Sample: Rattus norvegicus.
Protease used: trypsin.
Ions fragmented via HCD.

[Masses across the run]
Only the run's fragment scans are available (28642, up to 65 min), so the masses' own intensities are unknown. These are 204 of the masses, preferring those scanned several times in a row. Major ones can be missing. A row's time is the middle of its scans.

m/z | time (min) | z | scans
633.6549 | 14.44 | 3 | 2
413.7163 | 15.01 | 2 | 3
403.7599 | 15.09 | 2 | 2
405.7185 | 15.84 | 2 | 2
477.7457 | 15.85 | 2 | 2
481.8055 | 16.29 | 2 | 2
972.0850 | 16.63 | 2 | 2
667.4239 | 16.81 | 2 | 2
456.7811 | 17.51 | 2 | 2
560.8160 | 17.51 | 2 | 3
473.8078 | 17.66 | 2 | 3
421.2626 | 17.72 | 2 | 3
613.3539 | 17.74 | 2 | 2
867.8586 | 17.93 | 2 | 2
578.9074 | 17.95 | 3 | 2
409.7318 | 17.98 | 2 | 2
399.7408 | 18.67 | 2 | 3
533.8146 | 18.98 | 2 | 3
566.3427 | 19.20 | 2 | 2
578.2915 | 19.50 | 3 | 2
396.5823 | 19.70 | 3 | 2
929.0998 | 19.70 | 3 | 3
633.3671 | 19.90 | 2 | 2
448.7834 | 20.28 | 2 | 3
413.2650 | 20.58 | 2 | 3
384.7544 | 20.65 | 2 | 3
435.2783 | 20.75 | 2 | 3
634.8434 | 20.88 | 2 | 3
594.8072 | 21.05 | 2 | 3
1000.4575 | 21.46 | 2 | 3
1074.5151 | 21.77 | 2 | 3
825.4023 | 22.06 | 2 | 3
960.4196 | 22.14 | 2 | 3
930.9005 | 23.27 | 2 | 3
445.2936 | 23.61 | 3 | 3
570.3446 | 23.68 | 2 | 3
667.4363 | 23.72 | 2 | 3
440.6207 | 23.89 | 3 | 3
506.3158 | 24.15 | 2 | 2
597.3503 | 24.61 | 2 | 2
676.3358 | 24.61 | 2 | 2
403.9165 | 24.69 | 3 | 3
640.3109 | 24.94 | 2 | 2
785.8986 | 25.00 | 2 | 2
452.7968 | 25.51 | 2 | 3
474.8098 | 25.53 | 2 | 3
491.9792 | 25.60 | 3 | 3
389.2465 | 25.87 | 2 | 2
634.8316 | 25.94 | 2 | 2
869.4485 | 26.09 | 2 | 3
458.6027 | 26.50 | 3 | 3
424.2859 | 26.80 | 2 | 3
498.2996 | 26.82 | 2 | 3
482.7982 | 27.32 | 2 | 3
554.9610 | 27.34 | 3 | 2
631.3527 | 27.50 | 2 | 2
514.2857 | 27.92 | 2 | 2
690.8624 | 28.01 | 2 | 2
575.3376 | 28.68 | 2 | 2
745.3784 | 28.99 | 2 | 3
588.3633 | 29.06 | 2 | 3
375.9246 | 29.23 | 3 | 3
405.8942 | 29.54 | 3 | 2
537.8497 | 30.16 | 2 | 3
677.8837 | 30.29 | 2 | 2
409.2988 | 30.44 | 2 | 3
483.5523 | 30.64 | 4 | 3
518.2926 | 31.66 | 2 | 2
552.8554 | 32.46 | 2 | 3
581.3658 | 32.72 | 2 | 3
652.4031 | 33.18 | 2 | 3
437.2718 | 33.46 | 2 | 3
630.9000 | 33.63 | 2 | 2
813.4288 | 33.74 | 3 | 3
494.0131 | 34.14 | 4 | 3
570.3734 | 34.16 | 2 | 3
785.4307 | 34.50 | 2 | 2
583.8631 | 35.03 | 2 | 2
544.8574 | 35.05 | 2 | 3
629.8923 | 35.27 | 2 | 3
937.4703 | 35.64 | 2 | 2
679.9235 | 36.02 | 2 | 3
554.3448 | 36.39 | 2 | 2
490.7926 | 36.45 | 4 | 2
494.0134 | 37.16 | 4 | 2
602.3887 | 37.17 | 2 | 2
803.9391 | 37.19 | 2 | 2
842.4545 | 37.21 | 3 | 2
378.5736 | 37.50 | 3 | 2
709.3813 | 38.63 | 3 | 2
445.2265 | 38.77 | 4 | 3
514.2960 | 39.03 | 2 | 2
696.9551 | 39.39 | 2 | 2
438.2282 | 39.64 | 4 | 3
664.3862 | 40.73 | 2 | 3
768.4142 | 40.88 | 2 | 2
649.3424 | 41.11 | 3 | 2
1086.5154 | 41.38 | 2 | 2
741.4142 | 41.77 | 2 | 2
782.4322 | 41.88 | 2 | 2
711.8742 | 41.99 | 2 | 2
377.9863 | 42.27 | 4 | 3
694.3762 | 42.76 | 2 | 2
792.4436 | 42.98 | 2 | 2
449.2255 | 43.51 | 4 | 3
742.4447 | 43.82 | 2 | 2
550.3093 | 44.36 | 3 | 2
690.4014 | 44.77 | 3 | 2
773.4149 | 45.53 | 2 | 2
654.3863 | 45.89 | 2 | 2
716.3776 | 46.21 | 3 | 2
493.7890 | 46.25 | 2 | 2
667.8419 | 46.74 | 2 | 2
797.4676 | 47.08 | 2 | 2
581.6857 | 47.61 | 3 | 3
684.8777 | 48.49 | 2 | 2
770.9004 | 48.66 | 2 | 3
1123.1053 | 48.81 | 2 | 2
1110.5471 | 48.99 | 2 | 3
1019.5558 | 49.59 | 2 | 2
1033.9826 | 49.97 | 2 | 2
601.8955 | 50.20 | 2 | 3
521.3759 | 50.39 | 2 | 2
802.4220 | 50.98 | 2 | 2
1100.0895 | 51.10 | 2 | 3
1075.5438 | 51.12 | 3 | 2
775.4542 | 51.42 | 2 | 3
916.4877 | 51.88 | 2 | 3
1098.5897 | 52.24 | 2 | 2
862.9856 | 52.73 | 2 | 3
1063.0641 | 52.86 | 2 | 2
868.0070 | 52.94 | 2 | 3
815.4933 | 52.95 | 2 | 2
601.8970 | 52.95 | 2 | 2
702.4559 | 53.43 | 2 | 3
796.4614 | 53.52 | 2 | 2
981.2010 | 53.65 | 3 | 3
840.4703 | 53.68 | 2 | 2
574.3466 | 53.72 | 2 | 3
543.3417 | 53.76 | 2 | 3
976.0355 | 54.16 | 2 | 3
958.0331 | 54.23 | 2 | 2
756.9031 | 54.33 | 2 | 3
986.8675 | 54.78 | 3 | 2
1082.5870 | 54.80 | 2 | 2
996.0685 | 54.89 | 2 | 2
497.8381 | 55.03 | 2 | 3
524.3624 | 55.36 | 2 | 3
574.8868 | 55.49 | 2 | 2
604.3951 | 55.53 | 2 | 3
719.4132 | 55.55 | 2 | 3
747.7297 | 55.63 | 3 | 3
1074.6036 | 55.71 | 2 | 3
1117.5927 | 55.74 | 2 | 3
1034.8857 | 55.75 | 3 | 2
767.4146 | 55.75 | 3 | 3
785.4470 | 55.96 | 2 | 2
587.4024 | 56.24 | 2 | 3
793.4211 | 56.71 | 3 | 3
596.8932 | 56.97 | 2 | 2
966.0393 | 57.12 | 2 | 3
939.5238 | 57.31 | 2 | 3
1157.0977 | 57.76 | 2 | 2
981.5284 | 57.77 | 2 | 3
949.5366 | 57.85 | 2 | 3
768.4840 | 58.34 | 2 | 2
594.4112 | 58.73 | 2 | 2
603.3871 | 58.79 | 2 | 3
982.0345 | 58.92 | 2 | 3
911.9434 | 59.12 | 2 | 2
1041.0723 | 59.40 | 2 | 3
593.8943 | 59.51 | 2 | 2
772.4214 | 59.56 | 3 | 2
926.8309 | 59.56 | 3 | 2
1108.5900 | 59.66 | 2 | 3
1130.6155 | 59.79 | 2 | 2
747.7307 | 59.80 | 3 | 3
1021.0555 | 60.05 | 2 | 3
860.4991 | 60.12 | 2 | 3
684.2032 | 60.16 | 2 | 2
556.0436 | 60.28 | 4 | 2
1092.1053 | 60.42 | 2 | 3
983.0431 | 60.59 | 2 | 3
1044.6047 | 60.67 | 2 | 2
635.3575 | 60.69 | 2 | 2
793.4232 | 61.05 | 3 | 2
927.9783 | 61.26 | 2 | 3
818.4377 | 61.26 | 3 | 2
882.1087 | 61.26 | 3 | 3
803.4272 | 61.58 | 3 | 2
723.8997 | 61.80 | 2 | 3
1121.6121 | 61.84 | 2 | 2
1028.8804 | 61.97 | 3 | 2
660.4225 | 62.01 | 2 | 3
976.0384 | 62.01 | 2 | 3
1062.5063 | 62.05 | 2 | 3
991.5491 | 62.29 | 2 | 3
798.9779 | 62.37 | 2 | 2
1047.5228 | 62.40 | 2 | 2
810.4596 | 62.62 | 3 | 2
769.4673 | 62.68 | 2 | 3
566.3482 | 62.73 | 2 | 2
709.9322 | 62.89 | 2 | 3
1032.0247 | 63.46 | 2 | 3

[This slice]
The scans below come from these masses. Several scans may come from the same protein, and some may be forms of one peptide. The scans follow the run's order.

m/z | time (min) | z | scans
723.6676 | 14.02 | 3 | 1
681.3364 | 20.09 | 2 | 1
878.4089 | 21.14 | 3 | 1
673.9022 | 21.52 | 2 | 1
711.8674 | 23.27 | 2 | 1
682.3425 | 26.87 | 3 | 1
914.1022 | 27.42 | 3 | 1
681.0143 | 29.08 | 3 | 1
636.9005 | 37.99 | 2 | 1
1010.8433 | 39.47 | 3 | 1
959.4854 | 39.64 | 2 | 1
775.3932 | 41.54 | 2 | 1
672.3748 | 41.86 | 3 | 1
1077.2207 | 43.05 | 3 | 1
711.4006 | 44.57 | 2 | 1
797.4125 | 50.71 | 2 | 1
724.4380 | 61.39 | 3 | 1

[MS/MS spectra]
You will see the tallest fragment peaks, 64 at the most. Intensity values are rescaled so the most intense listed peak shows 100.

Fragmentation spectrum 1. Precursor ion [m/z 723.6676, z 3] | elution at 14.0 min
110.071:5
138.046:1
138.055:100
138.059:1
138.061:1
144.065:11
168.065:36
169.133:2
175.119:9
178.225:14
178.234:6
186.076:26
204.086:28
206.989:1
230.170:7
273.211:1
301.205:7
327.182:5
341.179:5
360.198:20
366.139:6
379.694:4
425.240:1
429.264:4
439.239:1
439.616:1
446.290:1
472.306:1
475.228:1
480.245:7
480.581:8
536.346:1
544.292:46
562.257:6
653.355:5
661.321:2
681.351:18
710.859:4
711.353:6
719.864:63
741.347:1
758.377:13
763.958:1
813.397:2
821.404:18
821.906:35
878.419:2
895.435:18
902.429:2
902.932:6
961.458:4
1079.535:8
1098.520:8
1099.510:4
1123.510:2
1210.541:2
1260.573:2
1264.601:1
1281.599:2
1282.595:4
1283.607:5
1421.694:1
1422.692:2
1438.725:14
Proposed sequence: [+229.1629]-AQDHPVS[+730.2644]DANR
How sure: 0.90
Next best: none
Fragment ions:
- 175.12: y1
- 360.20: y3
- 475.23: y4
- 562.26: y5
- 661.32: y6
- 758.38: y7
- 379.69: y7++
- 895.44: y8
- 301.21: b1
- 429.26: b2
- 544.29: b3
- 681.35: b4
- 341.18: b4++
- 439.24: b6++
- 1079.54: b8
- 1264.60: b10
- 741.35: y7-NH3
- 878.42: y8-NH3
- 273.21: a1
- 653.36: a4
- 138.06: HexNAc fragment
- 144.07: HexNAc fragment
- 168.07: HexNAc-2H2O
- 186.08: HexNAc-H2O
- 204.09: HexNAc
- 366.14: HexHexNAc
- 480.25: Y0+++
- 719.86: Y0++
- 821.40: Y1++
- 1438.73: Y0
- 110.07: H immonium
- 230.17: intact tag
- 480.58: Y0+++ M+1

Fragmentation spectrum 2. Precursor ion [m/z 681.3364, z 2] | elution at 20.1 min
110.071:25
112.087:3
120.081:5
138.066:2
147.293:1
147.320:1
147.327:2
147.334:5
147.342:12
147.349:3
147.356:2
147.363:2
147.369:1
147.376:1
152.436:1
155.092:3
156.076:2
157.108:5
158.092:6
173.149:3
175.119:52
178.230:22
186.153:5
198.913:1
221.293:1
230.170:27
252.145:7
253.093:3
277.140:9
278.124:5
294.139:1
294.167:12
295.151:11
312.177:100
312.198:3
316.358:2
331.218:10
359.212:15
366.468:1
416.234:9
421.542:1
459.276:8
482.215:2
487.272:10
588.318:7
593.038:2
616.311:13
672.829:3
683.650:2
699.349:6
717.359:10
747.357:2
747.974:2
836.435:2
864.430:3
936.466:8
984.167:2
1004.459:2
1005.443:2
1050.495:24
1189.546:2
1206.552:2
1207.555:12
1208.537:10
Proposed sequence: [+229.1629]-EGAETFADHR
How sure: 0.99
Next best: none
Fragment ions:
- 175.12: y1
- 312.18: y2
- 359.21: b1
- 416.23: b2
- 487.27: b3
- 616.31: b4
- 717.36: b5
- 864.43: b6
- 1050.50: b8
- 157.11: y1-H2O
- 158.09: y1-NH3
- 294.17: y2-H2O
- 295.15: y2-NH3
- 699.35: b5-H2O
- 331.22: a1
- 459.28: a3
- 588.32: a4
- 836.44: a6
- 253.09: internal-DH
- 110.07: H immonium
- 112.09: R-NH3 immonium
- 120.08: F immonium
- 230.17: intact tag

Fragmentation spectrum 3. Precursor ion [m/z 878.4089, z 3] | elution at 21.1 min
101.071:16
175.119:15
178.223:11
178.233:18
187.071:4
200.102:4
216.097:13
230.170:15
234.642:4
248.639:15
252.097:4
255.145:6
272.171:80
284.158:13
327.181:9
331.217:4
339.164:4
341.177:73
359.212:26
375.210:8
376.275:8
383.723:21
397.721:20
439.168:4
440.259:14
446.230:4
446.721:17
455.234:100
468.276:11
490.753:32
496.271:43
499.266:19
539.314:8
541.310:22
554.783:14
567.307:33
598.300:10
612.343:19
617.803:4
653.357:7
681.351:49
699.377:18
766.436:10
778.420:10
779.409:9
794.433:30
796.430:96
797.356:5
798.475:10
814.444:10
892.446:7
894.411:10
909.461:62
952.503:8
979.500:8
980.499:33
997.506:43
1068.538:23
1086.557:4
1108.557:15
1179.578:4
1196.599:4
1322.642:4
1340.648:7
Proposed sequence: [+229.1629]-EHANIDAQSGSQASNPSATVS[+79.9663]PR
How sure: 0.99
Next best: none
Fragment ions:
- 175.12: y1
- 272.17: y2
- 439.17: y3
- 797.36: y7
- 894.41: y8
- 359.21: b1
- 496.27: b2
- 248.64: b2++
- 567.31: b3
- 284.16: b3++
- 681.35: b4
- 341.18: b4++
- 794.43: b5
- 397.72: b5++
- 909.46: b6
- 455.23: b6++
- 980.50: b7
- 490.75: b7++
- 1108.56: b8
- 554.78: b8++
- 598.30: b9++
- 255.15: y2-NH3
- 440.26: y4-H3PO4
- 541.31: y5-H3PO4
- 612.34: y6-H3PO4
- 699.38: y7-H3PO4
- 796.43: y8-H3PO4
- 997.51: y10-H3PO4
- 1068.54: y11-H3PO4
- 1196.60: y12-H3PO4
- 1340.65: y14-H3PO4
- 446.23: b6-H2O++
- 446.72: b6-NH3++
- 617.80: b10-H2O++
- 331.22: a1
- 468.28: a2
- 539.31: a3
- 653.36: a4
- 766.44: a5
- 952.50: a7
- 187.07: internal-DA
- 200.10: internal-AQ
- 216.10: internal-QS
- 101.07: Q immonium
- 230.17: intact tag

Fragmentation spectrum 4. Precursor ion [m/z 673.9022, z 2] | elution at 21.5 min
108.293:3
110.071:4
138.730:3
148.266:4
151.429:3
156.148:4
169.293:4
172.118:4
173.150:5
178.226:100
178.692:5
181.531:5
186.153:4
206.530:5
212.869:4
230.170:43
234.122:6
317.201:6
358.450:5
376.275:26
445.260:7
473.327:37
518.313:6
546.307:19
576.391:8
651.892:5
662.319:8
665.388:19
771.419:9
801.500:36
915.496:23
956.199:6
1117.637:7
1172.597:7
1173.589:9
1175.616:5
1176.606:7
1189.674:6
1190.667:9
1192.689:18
Proposed sequence: [+229.1629]-SQTPQTVK[+229.1629]
How sure: 0.50
Next best: other, 0.50
Fragment ions:
- 376.28: y1
- 576.39: y3
- 801.50: y5
- 317.20: b1
- 445.26: b2
- 546.31: b3
- 771.42: b5
- 518.31: a3
- 665.39: precursor-NH3++
- 230.17: intact tag

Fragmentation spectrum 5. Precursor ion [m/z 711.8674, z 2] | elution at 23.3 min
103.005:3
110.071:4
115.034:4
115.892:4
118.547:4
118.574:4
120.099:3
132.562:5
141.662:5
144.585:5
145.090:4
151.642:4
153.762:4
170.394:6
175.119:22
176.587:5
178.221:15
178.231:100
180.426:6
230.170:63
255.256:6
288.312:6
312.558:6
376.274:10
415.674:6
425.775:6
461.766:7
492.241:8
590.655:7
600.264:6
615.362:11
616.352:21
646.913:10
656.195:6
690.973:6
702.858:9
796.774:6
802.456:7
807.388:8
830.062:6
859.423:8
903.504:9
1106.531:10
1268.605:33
Proposed sequence: [+229.1629]-SVAEVSEESTR
How sure: 0.99
Next best: none
Fragment ions:
- 175.12: y1
- 492.24: y4
- 807.39: y7
- 1106.53: y10
- 616.35: b4
- 802.46: b6
- 702.86: precursor-H2O++
- 230.17: intact tag

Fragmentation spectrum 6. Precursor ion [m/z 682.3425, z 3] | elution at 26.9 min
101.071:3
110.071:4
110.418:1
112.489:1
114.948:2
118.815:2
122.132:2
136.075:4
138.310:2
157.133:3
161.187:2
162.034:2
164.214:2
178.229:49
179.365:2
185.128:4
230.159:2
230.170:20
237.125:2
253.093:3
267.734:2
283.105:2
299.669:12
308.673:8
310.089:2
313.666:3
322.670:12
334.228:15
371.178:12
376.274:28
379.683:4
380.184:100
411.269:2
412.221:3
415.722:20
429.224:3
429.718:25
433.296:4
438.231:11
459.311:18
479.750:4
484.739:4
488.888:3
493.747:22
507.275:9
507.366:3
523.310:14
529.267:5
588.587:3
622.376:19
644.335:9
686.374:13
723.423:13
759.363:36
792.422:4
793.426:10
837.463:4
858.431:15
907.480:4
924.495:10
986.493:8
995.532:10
Proposed sequence: [+229.1629]-SW[+3.9949]HDVQASNTYM[+15.9949]K[+229.1629]
How sure: 0.90
Next best: none
Fragment ions:
- 376.27: y1
- 523.31: y2
- 686.37: y3
- 507.28: b2
- 644.34: b3
- 322.67: b3++
- 759.36: b4
- 380.18: b4++
- 858.43: b5
- 429.72: b5++
- 986.49: b6
- 493.75: b6++
- 529.27: b7++
- 459.31: y2-CH4SO
- 622.38: y3-CH4SO
- 723.42: y4-CH4SO
- 837.46: y5-CH4SO
- 924.50: y6-CH4SO
- 995.53: y7-CH4SO
- 313.67: b3-H2O++
- 371.18: b4-H2O++
- 484.74: b6-H2O++
- 253.09: internal-HD
- 101.07: Q immonium
- 110.07: H immonium
- 136.08: Y immonium
- 230.17: intact tag

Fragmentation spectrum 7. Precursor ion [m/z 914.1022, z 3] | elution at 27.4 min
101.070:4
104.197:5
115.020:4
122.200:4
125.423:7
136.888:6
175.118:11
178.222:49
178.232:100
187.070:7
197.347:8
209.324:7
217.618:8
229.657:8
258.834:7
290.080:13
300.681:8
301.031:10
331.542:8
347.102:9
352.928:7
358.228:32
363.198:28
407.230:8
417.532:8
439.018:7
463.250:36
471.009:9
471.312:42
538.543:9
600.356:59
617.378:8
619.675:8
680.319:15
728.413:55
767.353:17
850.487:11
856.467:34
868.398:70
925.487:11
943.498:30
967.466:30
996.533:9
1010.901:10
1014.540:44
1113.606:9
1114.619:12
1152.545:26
Proposed sequence: [+229.1629]-QLEQQSAVC[+57.0215]EGEGQVTSTSESTR
How sure: 0.99
Next best: none
Fragment ions:
- 175.12: y1
- 363.20: y3
- 680.32: y6
- 767.35: y7
- 868.40: y8
- 967.47: y9
- 1152.55: y11
- 358.23: b1
- 471.31: b2
- 600.36: b3
- 728.41: b4
- 856.47: b5
- 943.50: b6
- 1014.54: b7
- 1113.61: b8
- 925.49: b6-H2O
- 996.53: b7-H2O
- 187.07: internal-EG
- 290.08: internal-C[+57.0215]E
- 347.10: internal-C[+57.0215]EG
- 101.07: Q immonium

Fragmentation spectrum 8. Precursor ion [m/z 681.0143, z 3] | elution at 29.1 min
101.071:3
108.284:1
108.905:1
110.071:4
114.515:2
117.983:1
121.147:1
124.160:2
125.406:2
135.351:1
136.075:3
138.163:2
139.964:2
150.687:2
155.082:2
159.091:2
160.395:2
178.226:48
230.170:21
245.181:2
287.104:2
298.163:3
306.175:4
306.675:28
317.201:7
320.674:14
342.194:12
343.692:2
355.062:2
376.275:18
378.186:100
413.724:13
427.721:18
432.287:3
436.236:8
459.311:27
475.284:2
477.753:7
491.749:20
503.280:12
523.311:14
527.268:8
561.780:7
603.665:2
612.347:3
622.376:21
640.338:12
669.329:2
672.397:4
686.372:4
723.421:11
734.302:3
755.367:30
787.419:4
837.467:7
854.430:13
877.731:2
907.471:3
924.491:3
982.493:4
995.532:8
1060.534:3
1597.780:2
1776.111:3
Compared with scan 6, this peptide measures about 3.98 Da lighter. Recurring here: scan 6's y1, y2 and y3. Moved by the same mass, divided by the ion's charge: scan 6's b2 to 503.28, b3 to 640.34, b3++ to 320.67, b4 to 755.37, b4++ to 378.19.
Proposed sequence: [+229.1629]-SWHDVQASNTYM[+15.9949]K[+229.1629]
How sure: 0.99
Next best: none
Fragment ions:
- 376.28: y1
- 523.31: y2
- 686.37: y3
- 343.69: y3++
- 787.42: y4
- 317.20: b1
- 503.28: b2
- 640.34: b3
- 320.67: b3++
- 755.37: b4
- 378.19: b4++
- 854.43: b5
- 427.72: b5++
- 982.49: b6
- 491.75: b6++
- 527.27: b7++
- 459.31: y2-CH4SO
- 622.38: y3-CH4SO
- 723.42: y4-CH4SO
- 837.47: y5-CH4SO
- 924.49: y6-CH4SO
- 995.53: y7-CH4SO
- 561.78: b8-H2O++
- 669.33: b10-H2O++
- 475.28: a2
- 612.35: a3
- 101.07: Q immonium
- 110.07: H immonium
- 136.08: Y immonium
- 159.09: W immonium
- 230.17: intact tag

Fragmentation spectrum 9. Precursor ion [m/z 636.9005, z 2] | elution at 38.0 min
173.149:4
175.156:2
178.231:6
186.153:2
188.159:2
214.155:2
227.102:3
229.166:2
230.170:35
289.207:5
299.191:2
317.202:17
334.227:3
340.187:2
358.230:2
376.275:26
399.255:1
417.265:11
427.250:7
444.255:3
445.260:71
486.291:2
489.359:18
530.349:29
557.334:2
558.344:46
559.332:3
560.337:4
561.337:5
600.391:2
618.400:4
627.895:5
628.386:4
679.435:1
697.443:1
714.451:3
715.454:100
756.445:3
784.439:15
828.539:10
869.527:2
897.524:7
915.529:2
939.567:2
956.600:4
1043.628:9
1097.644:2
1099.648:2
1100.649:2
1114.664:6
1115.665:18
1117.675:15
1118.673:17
Proposed sequence: [+229.1629]-SQIPEIK[+229.1629]
How sure: 0.99
Next best: none
Fragment ions:
- 376.28: y1
- 489.36: y2
- 618.40: y3
- 715.45: y4
- 358.23: y4++
- 828.54: y5
- 956.60: y6
- 317.20: b1
- 445.26: b2
- 558.34: b3
- 784.44: b5
- 897.52: b6
- 600.39: y3-H2O
- 697.44: y4-H2O
- 939.57: y6-NH3
- 427.25: b2-H2O
- 289.21: a1
- 417.27: a2
- 530.35: a3
- 756.45: a5
- 869.53: a6
- 627.90: precursor-H2O++
- 628.39: precursor-NH3++
- 227.10: internal-PE
- 340.19: internal-IPE
- 230.17: intact tag

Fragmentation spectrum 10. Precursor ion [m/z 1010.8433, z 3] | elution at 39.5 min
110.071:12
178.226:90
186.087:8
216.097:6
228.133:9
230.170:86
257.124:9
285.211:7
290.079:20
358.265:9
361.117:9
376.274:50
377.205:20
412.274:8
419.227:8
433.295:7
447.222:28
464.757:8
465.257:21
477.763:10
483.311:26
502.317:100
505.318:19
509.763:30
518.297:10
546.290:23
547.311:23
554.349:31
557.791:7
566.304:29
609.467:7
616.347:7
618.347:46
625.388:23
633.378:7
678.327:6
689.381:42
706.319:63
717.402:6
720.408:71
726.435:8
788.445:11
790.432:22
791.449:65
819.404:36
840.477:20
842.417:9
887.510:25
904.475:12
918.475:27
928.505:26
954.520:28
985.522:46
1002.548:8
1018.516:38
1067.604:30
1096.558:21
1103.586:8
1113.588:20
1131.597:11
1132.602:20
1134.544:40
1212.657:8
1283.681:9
Proposed sequence: [+229.1629]-M[+15.9949]VAAATNNLC[+57.0215]EAANAAVQGHASQEK[+229.1629]
How sure: 0.99
Next best: none
Fragment ions:
- 376.27: y1
- 505.32: y2
- 633.38: y3
- 720.41: y4
- 791.45: y5
- 928.51: y6
- 464.76: y6++
- 985.52: y7
- 1113.59: y8
- 1212.66: y9
- 1283.68: y10
- 377.21: b1
- 547.31: b3
- 618.35: b4
- 689.38: b5
- 790.43: b6
- 904.48: b7
- 1018.52: b8
- 1131.60: b9
- 358.27: y1-H2O
- 616.35: y3-NH3
- 1096.56: y8-NH3
- 412.27: b2-CH4SO
- 483.31: b3-CH4SO
- 554.35: b4-CH4SO
- 625.39: b5-CH4SO
- 726.44: b6-CH4SO
- 840.48: b7-CH4SO
- 954.52: b8-CH4SO
- 1067.60: b9-CH4SO
- 257.12: internal-AAN
- 361.12: internal-C[+57.0215]EA
- 110.07: H immonium
- 230.17: intact tag

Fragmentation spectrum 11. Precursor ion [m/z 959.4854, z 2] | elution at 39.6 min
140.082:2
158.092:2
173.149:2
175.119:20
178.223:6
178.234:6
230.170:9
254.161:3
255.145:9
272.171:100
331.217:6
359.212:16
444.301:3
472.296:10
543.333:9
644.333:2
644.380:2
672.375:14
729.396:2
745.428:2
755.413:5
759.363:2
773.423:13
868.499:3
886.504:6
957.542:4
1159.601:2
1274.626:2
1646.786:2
Proposed sequence: [+229.1629]-ELAETIASDDGTVDPR
How sure: 0.99
Next best: none
Fragment ions:
- 175.12: y1
- 272.17: y2
- 644.33: y6
- 759.36: y7
- 359.21: b1
- 472.30: b2
- 543.33: b3
- 672.38: b4
- 773.42: b5
- 886.50: b6
- 957.54: b7
- 1159.60: b9
- 1274.63: b10
- 1646.79: b14
- 158.09: y1-NH3
- 254.16: y2-H2O
- 255.15: y2-NH3
- 755.41: b5-H2O
- 868.50: b6-H2O
- 331.22: a1
- 444.30: a2
- 644.38: a4
- 745.43: a5
- 230.17: intact tag

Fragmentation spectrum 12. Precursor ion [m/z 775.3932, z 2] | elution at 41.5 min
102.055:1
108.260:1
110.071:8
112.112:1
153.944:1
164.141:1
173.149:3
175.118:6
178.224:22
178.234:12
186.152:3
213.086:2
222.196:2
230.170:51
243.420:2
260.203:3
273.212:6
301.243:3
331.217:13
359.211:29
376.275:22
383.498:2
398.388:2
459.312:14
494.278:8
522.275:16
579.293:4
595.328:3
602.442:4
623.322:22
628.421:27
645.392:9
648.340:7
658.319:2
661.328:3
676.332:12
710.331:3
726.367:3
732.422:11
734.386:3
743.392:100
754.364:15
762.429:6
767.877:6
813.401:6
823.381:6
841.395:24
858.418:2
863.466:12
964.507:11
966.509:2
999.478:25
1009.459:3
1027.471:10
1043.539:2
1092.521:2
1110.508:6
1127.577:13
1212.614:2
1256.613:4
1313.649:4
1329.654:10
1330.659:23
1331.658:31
Proposed sequence: [+229.1629]-EYTMSWM[+15.9949]K[+229.1629]
How sure: 0.99
Next best: none
Fragment ions:
- 376.28: y1
- 359.21: b1
- 522.28: b2
- 623.32: b3
- 754.36: b4
- 841.40: b5
- 1027.47: b6
- 459.31: y2-CH4SO
- 645.39: y3-CH4SO
- 732.42: y4-CH4SO
- 863.47: y5-CH4SO
- 964.51: y6-CH4SO
- 1127.58: y7-CH4SO
- 823.38: b5-H2O
- 1009.46: b6-H2O
- 1110.51: b7-CH4SO
- 331.22: a1
- 494.28: a2
- 595.33: a3
- 726.37: a4
- 813.40: a5
- 999.48: a6
- 743.39: precursor-CH4SO++
- 102.06: E immonium
- 230.17: intact tag

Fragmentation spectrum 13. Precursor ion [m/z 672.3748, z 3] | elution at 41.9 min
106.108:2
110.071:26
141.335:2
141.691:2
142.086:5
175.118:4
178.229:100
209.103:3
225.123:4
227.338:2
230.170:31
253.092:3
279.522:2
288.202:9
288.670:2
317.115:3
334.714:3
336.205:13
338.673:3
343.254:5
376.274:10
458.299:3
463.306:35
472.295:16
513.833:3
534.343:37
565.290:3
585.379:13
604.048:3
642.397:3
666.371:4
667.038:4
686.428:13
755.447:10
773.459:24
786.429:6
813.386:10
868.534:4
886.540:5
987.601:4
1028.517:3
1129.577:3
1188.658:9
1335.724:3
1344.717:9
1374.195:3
Proposed sequence: [+229.1629]-LEITSLTNQDHASK[+229.1629]
How sure: 0.99
Next best: none
Fragment ions:
- 376.27: y1
- 463.31: y2
- 534.34: y3
- 336.21: y4++
- 786.43: y5
- 1129.58: y8
- 565.29: y8++
- 343.25: b1
- 472.30: b2
- 585.38: b3
- 686.43: b4
- 773.46: b5
- 886.54: b6
- 1344.72: b10
- 755.45: b5-H2O
- 868.53: b6-H2O
- 666.37: precursor-H2O+++
- 209.10: internal-HA
- 253.09: internal-DH
- 110.07: H immonium
- 230.17: intact tag

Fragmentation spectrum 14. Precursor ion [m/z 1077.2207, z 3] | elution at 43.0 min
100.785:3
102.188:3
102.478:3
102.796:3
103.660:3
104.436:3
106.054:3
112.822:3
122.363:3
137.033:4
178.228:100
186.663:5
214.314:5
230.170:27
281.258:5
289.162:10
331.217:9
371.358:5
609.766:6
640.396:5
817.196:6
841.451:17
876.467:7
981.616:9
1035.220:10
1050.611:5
Proposed sequence: no confident match

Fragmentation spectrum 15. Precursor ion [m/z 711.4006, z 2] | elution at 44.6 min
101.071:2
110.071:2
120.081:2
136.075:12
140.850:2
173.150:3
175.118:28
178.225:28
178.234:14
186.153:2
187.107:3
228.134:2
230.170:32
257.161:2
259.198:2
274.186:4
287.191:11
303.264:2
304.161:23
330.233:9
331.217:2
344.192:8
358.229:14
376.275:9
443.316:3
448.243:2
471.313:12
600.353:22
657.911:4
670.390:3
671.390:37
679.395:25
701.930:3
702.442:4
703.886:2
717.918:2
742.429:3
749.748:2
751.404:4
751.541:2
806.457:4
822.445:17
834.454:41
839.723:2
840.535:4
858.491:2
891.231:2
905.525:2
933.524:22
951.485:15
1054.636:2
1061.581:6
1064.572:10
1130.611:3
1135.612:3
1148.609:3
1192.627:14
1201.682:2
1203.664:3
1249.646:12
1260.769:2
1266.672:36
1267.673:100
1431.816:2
Proposed sequence: [+229.1629]-GALEAYVQSVR
How sure: 0.99
Next best: none
Fragment ions:
- 175.12: y1
- 274.19: y2
- 751.40: y6
- 822.45: y7
- 951.49: y8
- 1064.57: y9
- 1135.61: y10
- 287.19: b1
- 358.23: b2
- 471.31: b3
- 600.35: b4
- 671.39: b5
- 834.45: b6
- 933.52: b7
- 1061.58: b8
- 1148.61: b9
- 257.16: y2-NH3
- 344.19: y3-NH3
- 1130.61: b9-H2O
- 259.20: a1
- 330.23: a2
- 443.32: a3
- 806.46: a6
- 905.53: a7
- 187.11: internal-SV
- 228.13: internal-VQ
- 101.07: Q immonium
- 136.08: Y immonium
- 230.17: intact tag

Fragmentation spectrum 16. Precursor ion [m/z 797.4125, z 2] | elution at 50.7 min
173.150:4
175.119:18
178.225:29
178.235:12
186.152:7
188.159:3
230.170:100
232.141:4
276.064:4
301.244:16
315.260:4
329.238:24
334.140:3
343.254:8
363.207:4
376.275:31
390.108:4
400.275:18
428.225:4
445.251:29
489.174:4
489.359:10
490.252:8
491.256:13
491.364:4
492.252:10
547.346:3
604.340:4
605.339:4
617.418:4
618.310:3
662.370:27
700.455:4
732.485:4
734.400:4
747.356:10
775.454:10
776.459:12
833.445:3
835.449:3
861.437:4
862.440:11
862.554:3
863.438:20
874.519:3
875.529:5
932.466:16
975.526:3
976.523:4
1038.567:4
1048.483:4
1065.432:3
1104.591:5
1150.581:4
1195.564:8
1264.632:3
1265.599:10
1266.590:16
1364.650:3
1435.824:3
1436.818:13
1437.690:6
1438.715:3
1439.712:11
Proposed sequence: [+229.1629]-VAFDIVC[+57.0215]DNVGR
How sure: 0.90
Next best: none
Fragment ions:
- 175.12: y1
- 232.14: y2
- 445.25: y4
- 932.47: y8
- 1265.60: y11
- 329.24: b1
- 400.28: b2
- 547.35: b3
- 662.37: b4
- 775.45: b5
- 874.52: b6
- 428.23: y4-NH3
- 301.24: a1
- 334.14: internal-AFD
- 390.11: internal-C[+57.0215]DN
- 489.17: internal-VC[+57.0215]DN
- 230.17: intact tag

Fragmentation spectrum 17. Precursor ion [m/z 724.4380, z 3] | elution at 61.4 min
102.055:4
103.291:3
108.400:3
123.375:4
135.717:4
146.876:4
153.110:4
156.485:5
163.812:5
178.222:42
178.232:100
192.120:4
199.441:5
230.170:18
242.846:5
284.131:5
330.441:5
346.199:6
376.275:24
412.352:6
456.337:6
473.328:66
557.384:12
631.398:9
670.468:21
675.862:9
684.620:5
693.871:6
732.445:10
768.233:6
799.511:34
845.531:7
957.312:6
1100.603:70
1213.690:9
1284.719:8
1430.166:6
Proposed sequence: [+229.1629]-IITLEEGDLILTGTPK[+229.1629]
How sure: 0.99
Next best: none
Fragment ions:
- 376.28: y1
- 473.33: y2
- 631.40: y4
- 732.45: y5
- 845.53: y6
- 456.34: b2
- 557.38: b3
- 670.47: b4
- 799.51: b5
- 1100.60: b8
- 1213.69: b9
- 102.06: E immonium
- 230.17: intact tag

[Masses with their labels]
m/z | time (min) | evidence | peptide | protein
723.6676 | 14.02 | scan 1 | [+229.1629]-AQDHPVS[+730.2644]DANR | RIKEN cDNA 4930519F16 gene like (A0A8I6A2C7)
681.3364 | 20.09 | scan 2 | [+229.1629]-EGAETFADHR | Tln1
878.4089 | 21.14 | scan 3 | [+229.1629]-EHANIDAQSGSQASNPSATVS[+79.9663]PR | Sirt2
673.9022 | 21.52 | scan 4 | [+229.1629]-SQTPQTVK[+229.1629] (only a guess) | RIKEN cDNA 4930519F16 gene like (A0A8I6A2C7), if the peptide is right
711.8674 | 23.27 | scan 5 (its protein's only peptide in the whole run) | [+229.1629]-SVAEVSEESTR | Riok2 (rests on one peptide)
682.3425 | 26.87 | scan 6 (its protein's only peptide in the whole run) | [+229.1629]-SW[+3.9949]HDVQASNTYM[+15.9949]K[+229.1629] | Tpd52l3 (rests on one peptide)
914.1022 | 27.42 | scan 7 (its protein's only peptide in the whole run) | [+229.1629]-QLEQQSAVC[+57.0215]EGEGQVTSTSESTR | Slk (rests on one peptide)
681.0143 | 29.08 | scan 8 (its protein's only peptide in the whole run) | [+229.1629]-SWHDVQASNTYM[+15.9949]K[+229.1629] | Tpd52l3 (rests on one peptide)
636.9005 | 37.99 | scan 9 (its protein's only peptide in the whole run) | [+229.1629]-SQIPEIK[+229.1629] | Vbp1 (rests on one peptide)
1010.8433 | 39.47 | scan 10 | [+229.1629]-M[+15.9949]VAAATNNLC[+57.0215]EAANAAVQGHASQEK[+229.1629] | Tln1
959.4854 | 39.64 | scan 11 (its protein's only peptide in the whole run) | [+229.1629]-ELAETIASDDGTVDPR | Cluh (rests on one peptide)
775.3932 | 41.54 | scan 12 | [+229.1629]-EYTMSWM[+15.9949]K[+229.1629] | Sirt2
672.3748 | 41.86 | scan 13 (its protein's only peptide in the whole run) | [+229.1629]-LEITSLTNQDHASK[+229.1629] | Eif2ak4 (rests on one peptide)
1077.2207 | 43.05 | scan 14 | unknown | -
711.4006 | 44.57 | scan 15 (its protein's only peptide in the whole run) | [+229.1629]-GALEAYVQSVR | Conserved oligomeric Golgi complex subunit 5 (A6HB54) (rests on one peptide)
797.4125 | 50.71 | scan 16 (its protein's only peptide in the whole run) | [+229.1629]-VAFDIVC[+57.0215]DNVGR | Fadd (rests on one peptide)
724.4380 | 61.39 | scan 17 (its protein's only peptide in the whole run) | [+229.1629]-IITLEEGDLILTGTPK[+229.1629] | Fahd1 (rests on one peptide)

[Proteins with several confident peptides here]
- Scans 2 and 10: 2 peptides of Talin 1 (Tln1, G3V852). These scans cover residues 2056-2065 and 2448-2472 of its 2590 residues.
- Scans 3 and 12: 2 peptides of NAD-dependent protein deacetylase sirtuin-2 (Sirt2, Q5RJQ4). These scans cover residues 166-173 and 310-332 of its 350 residues.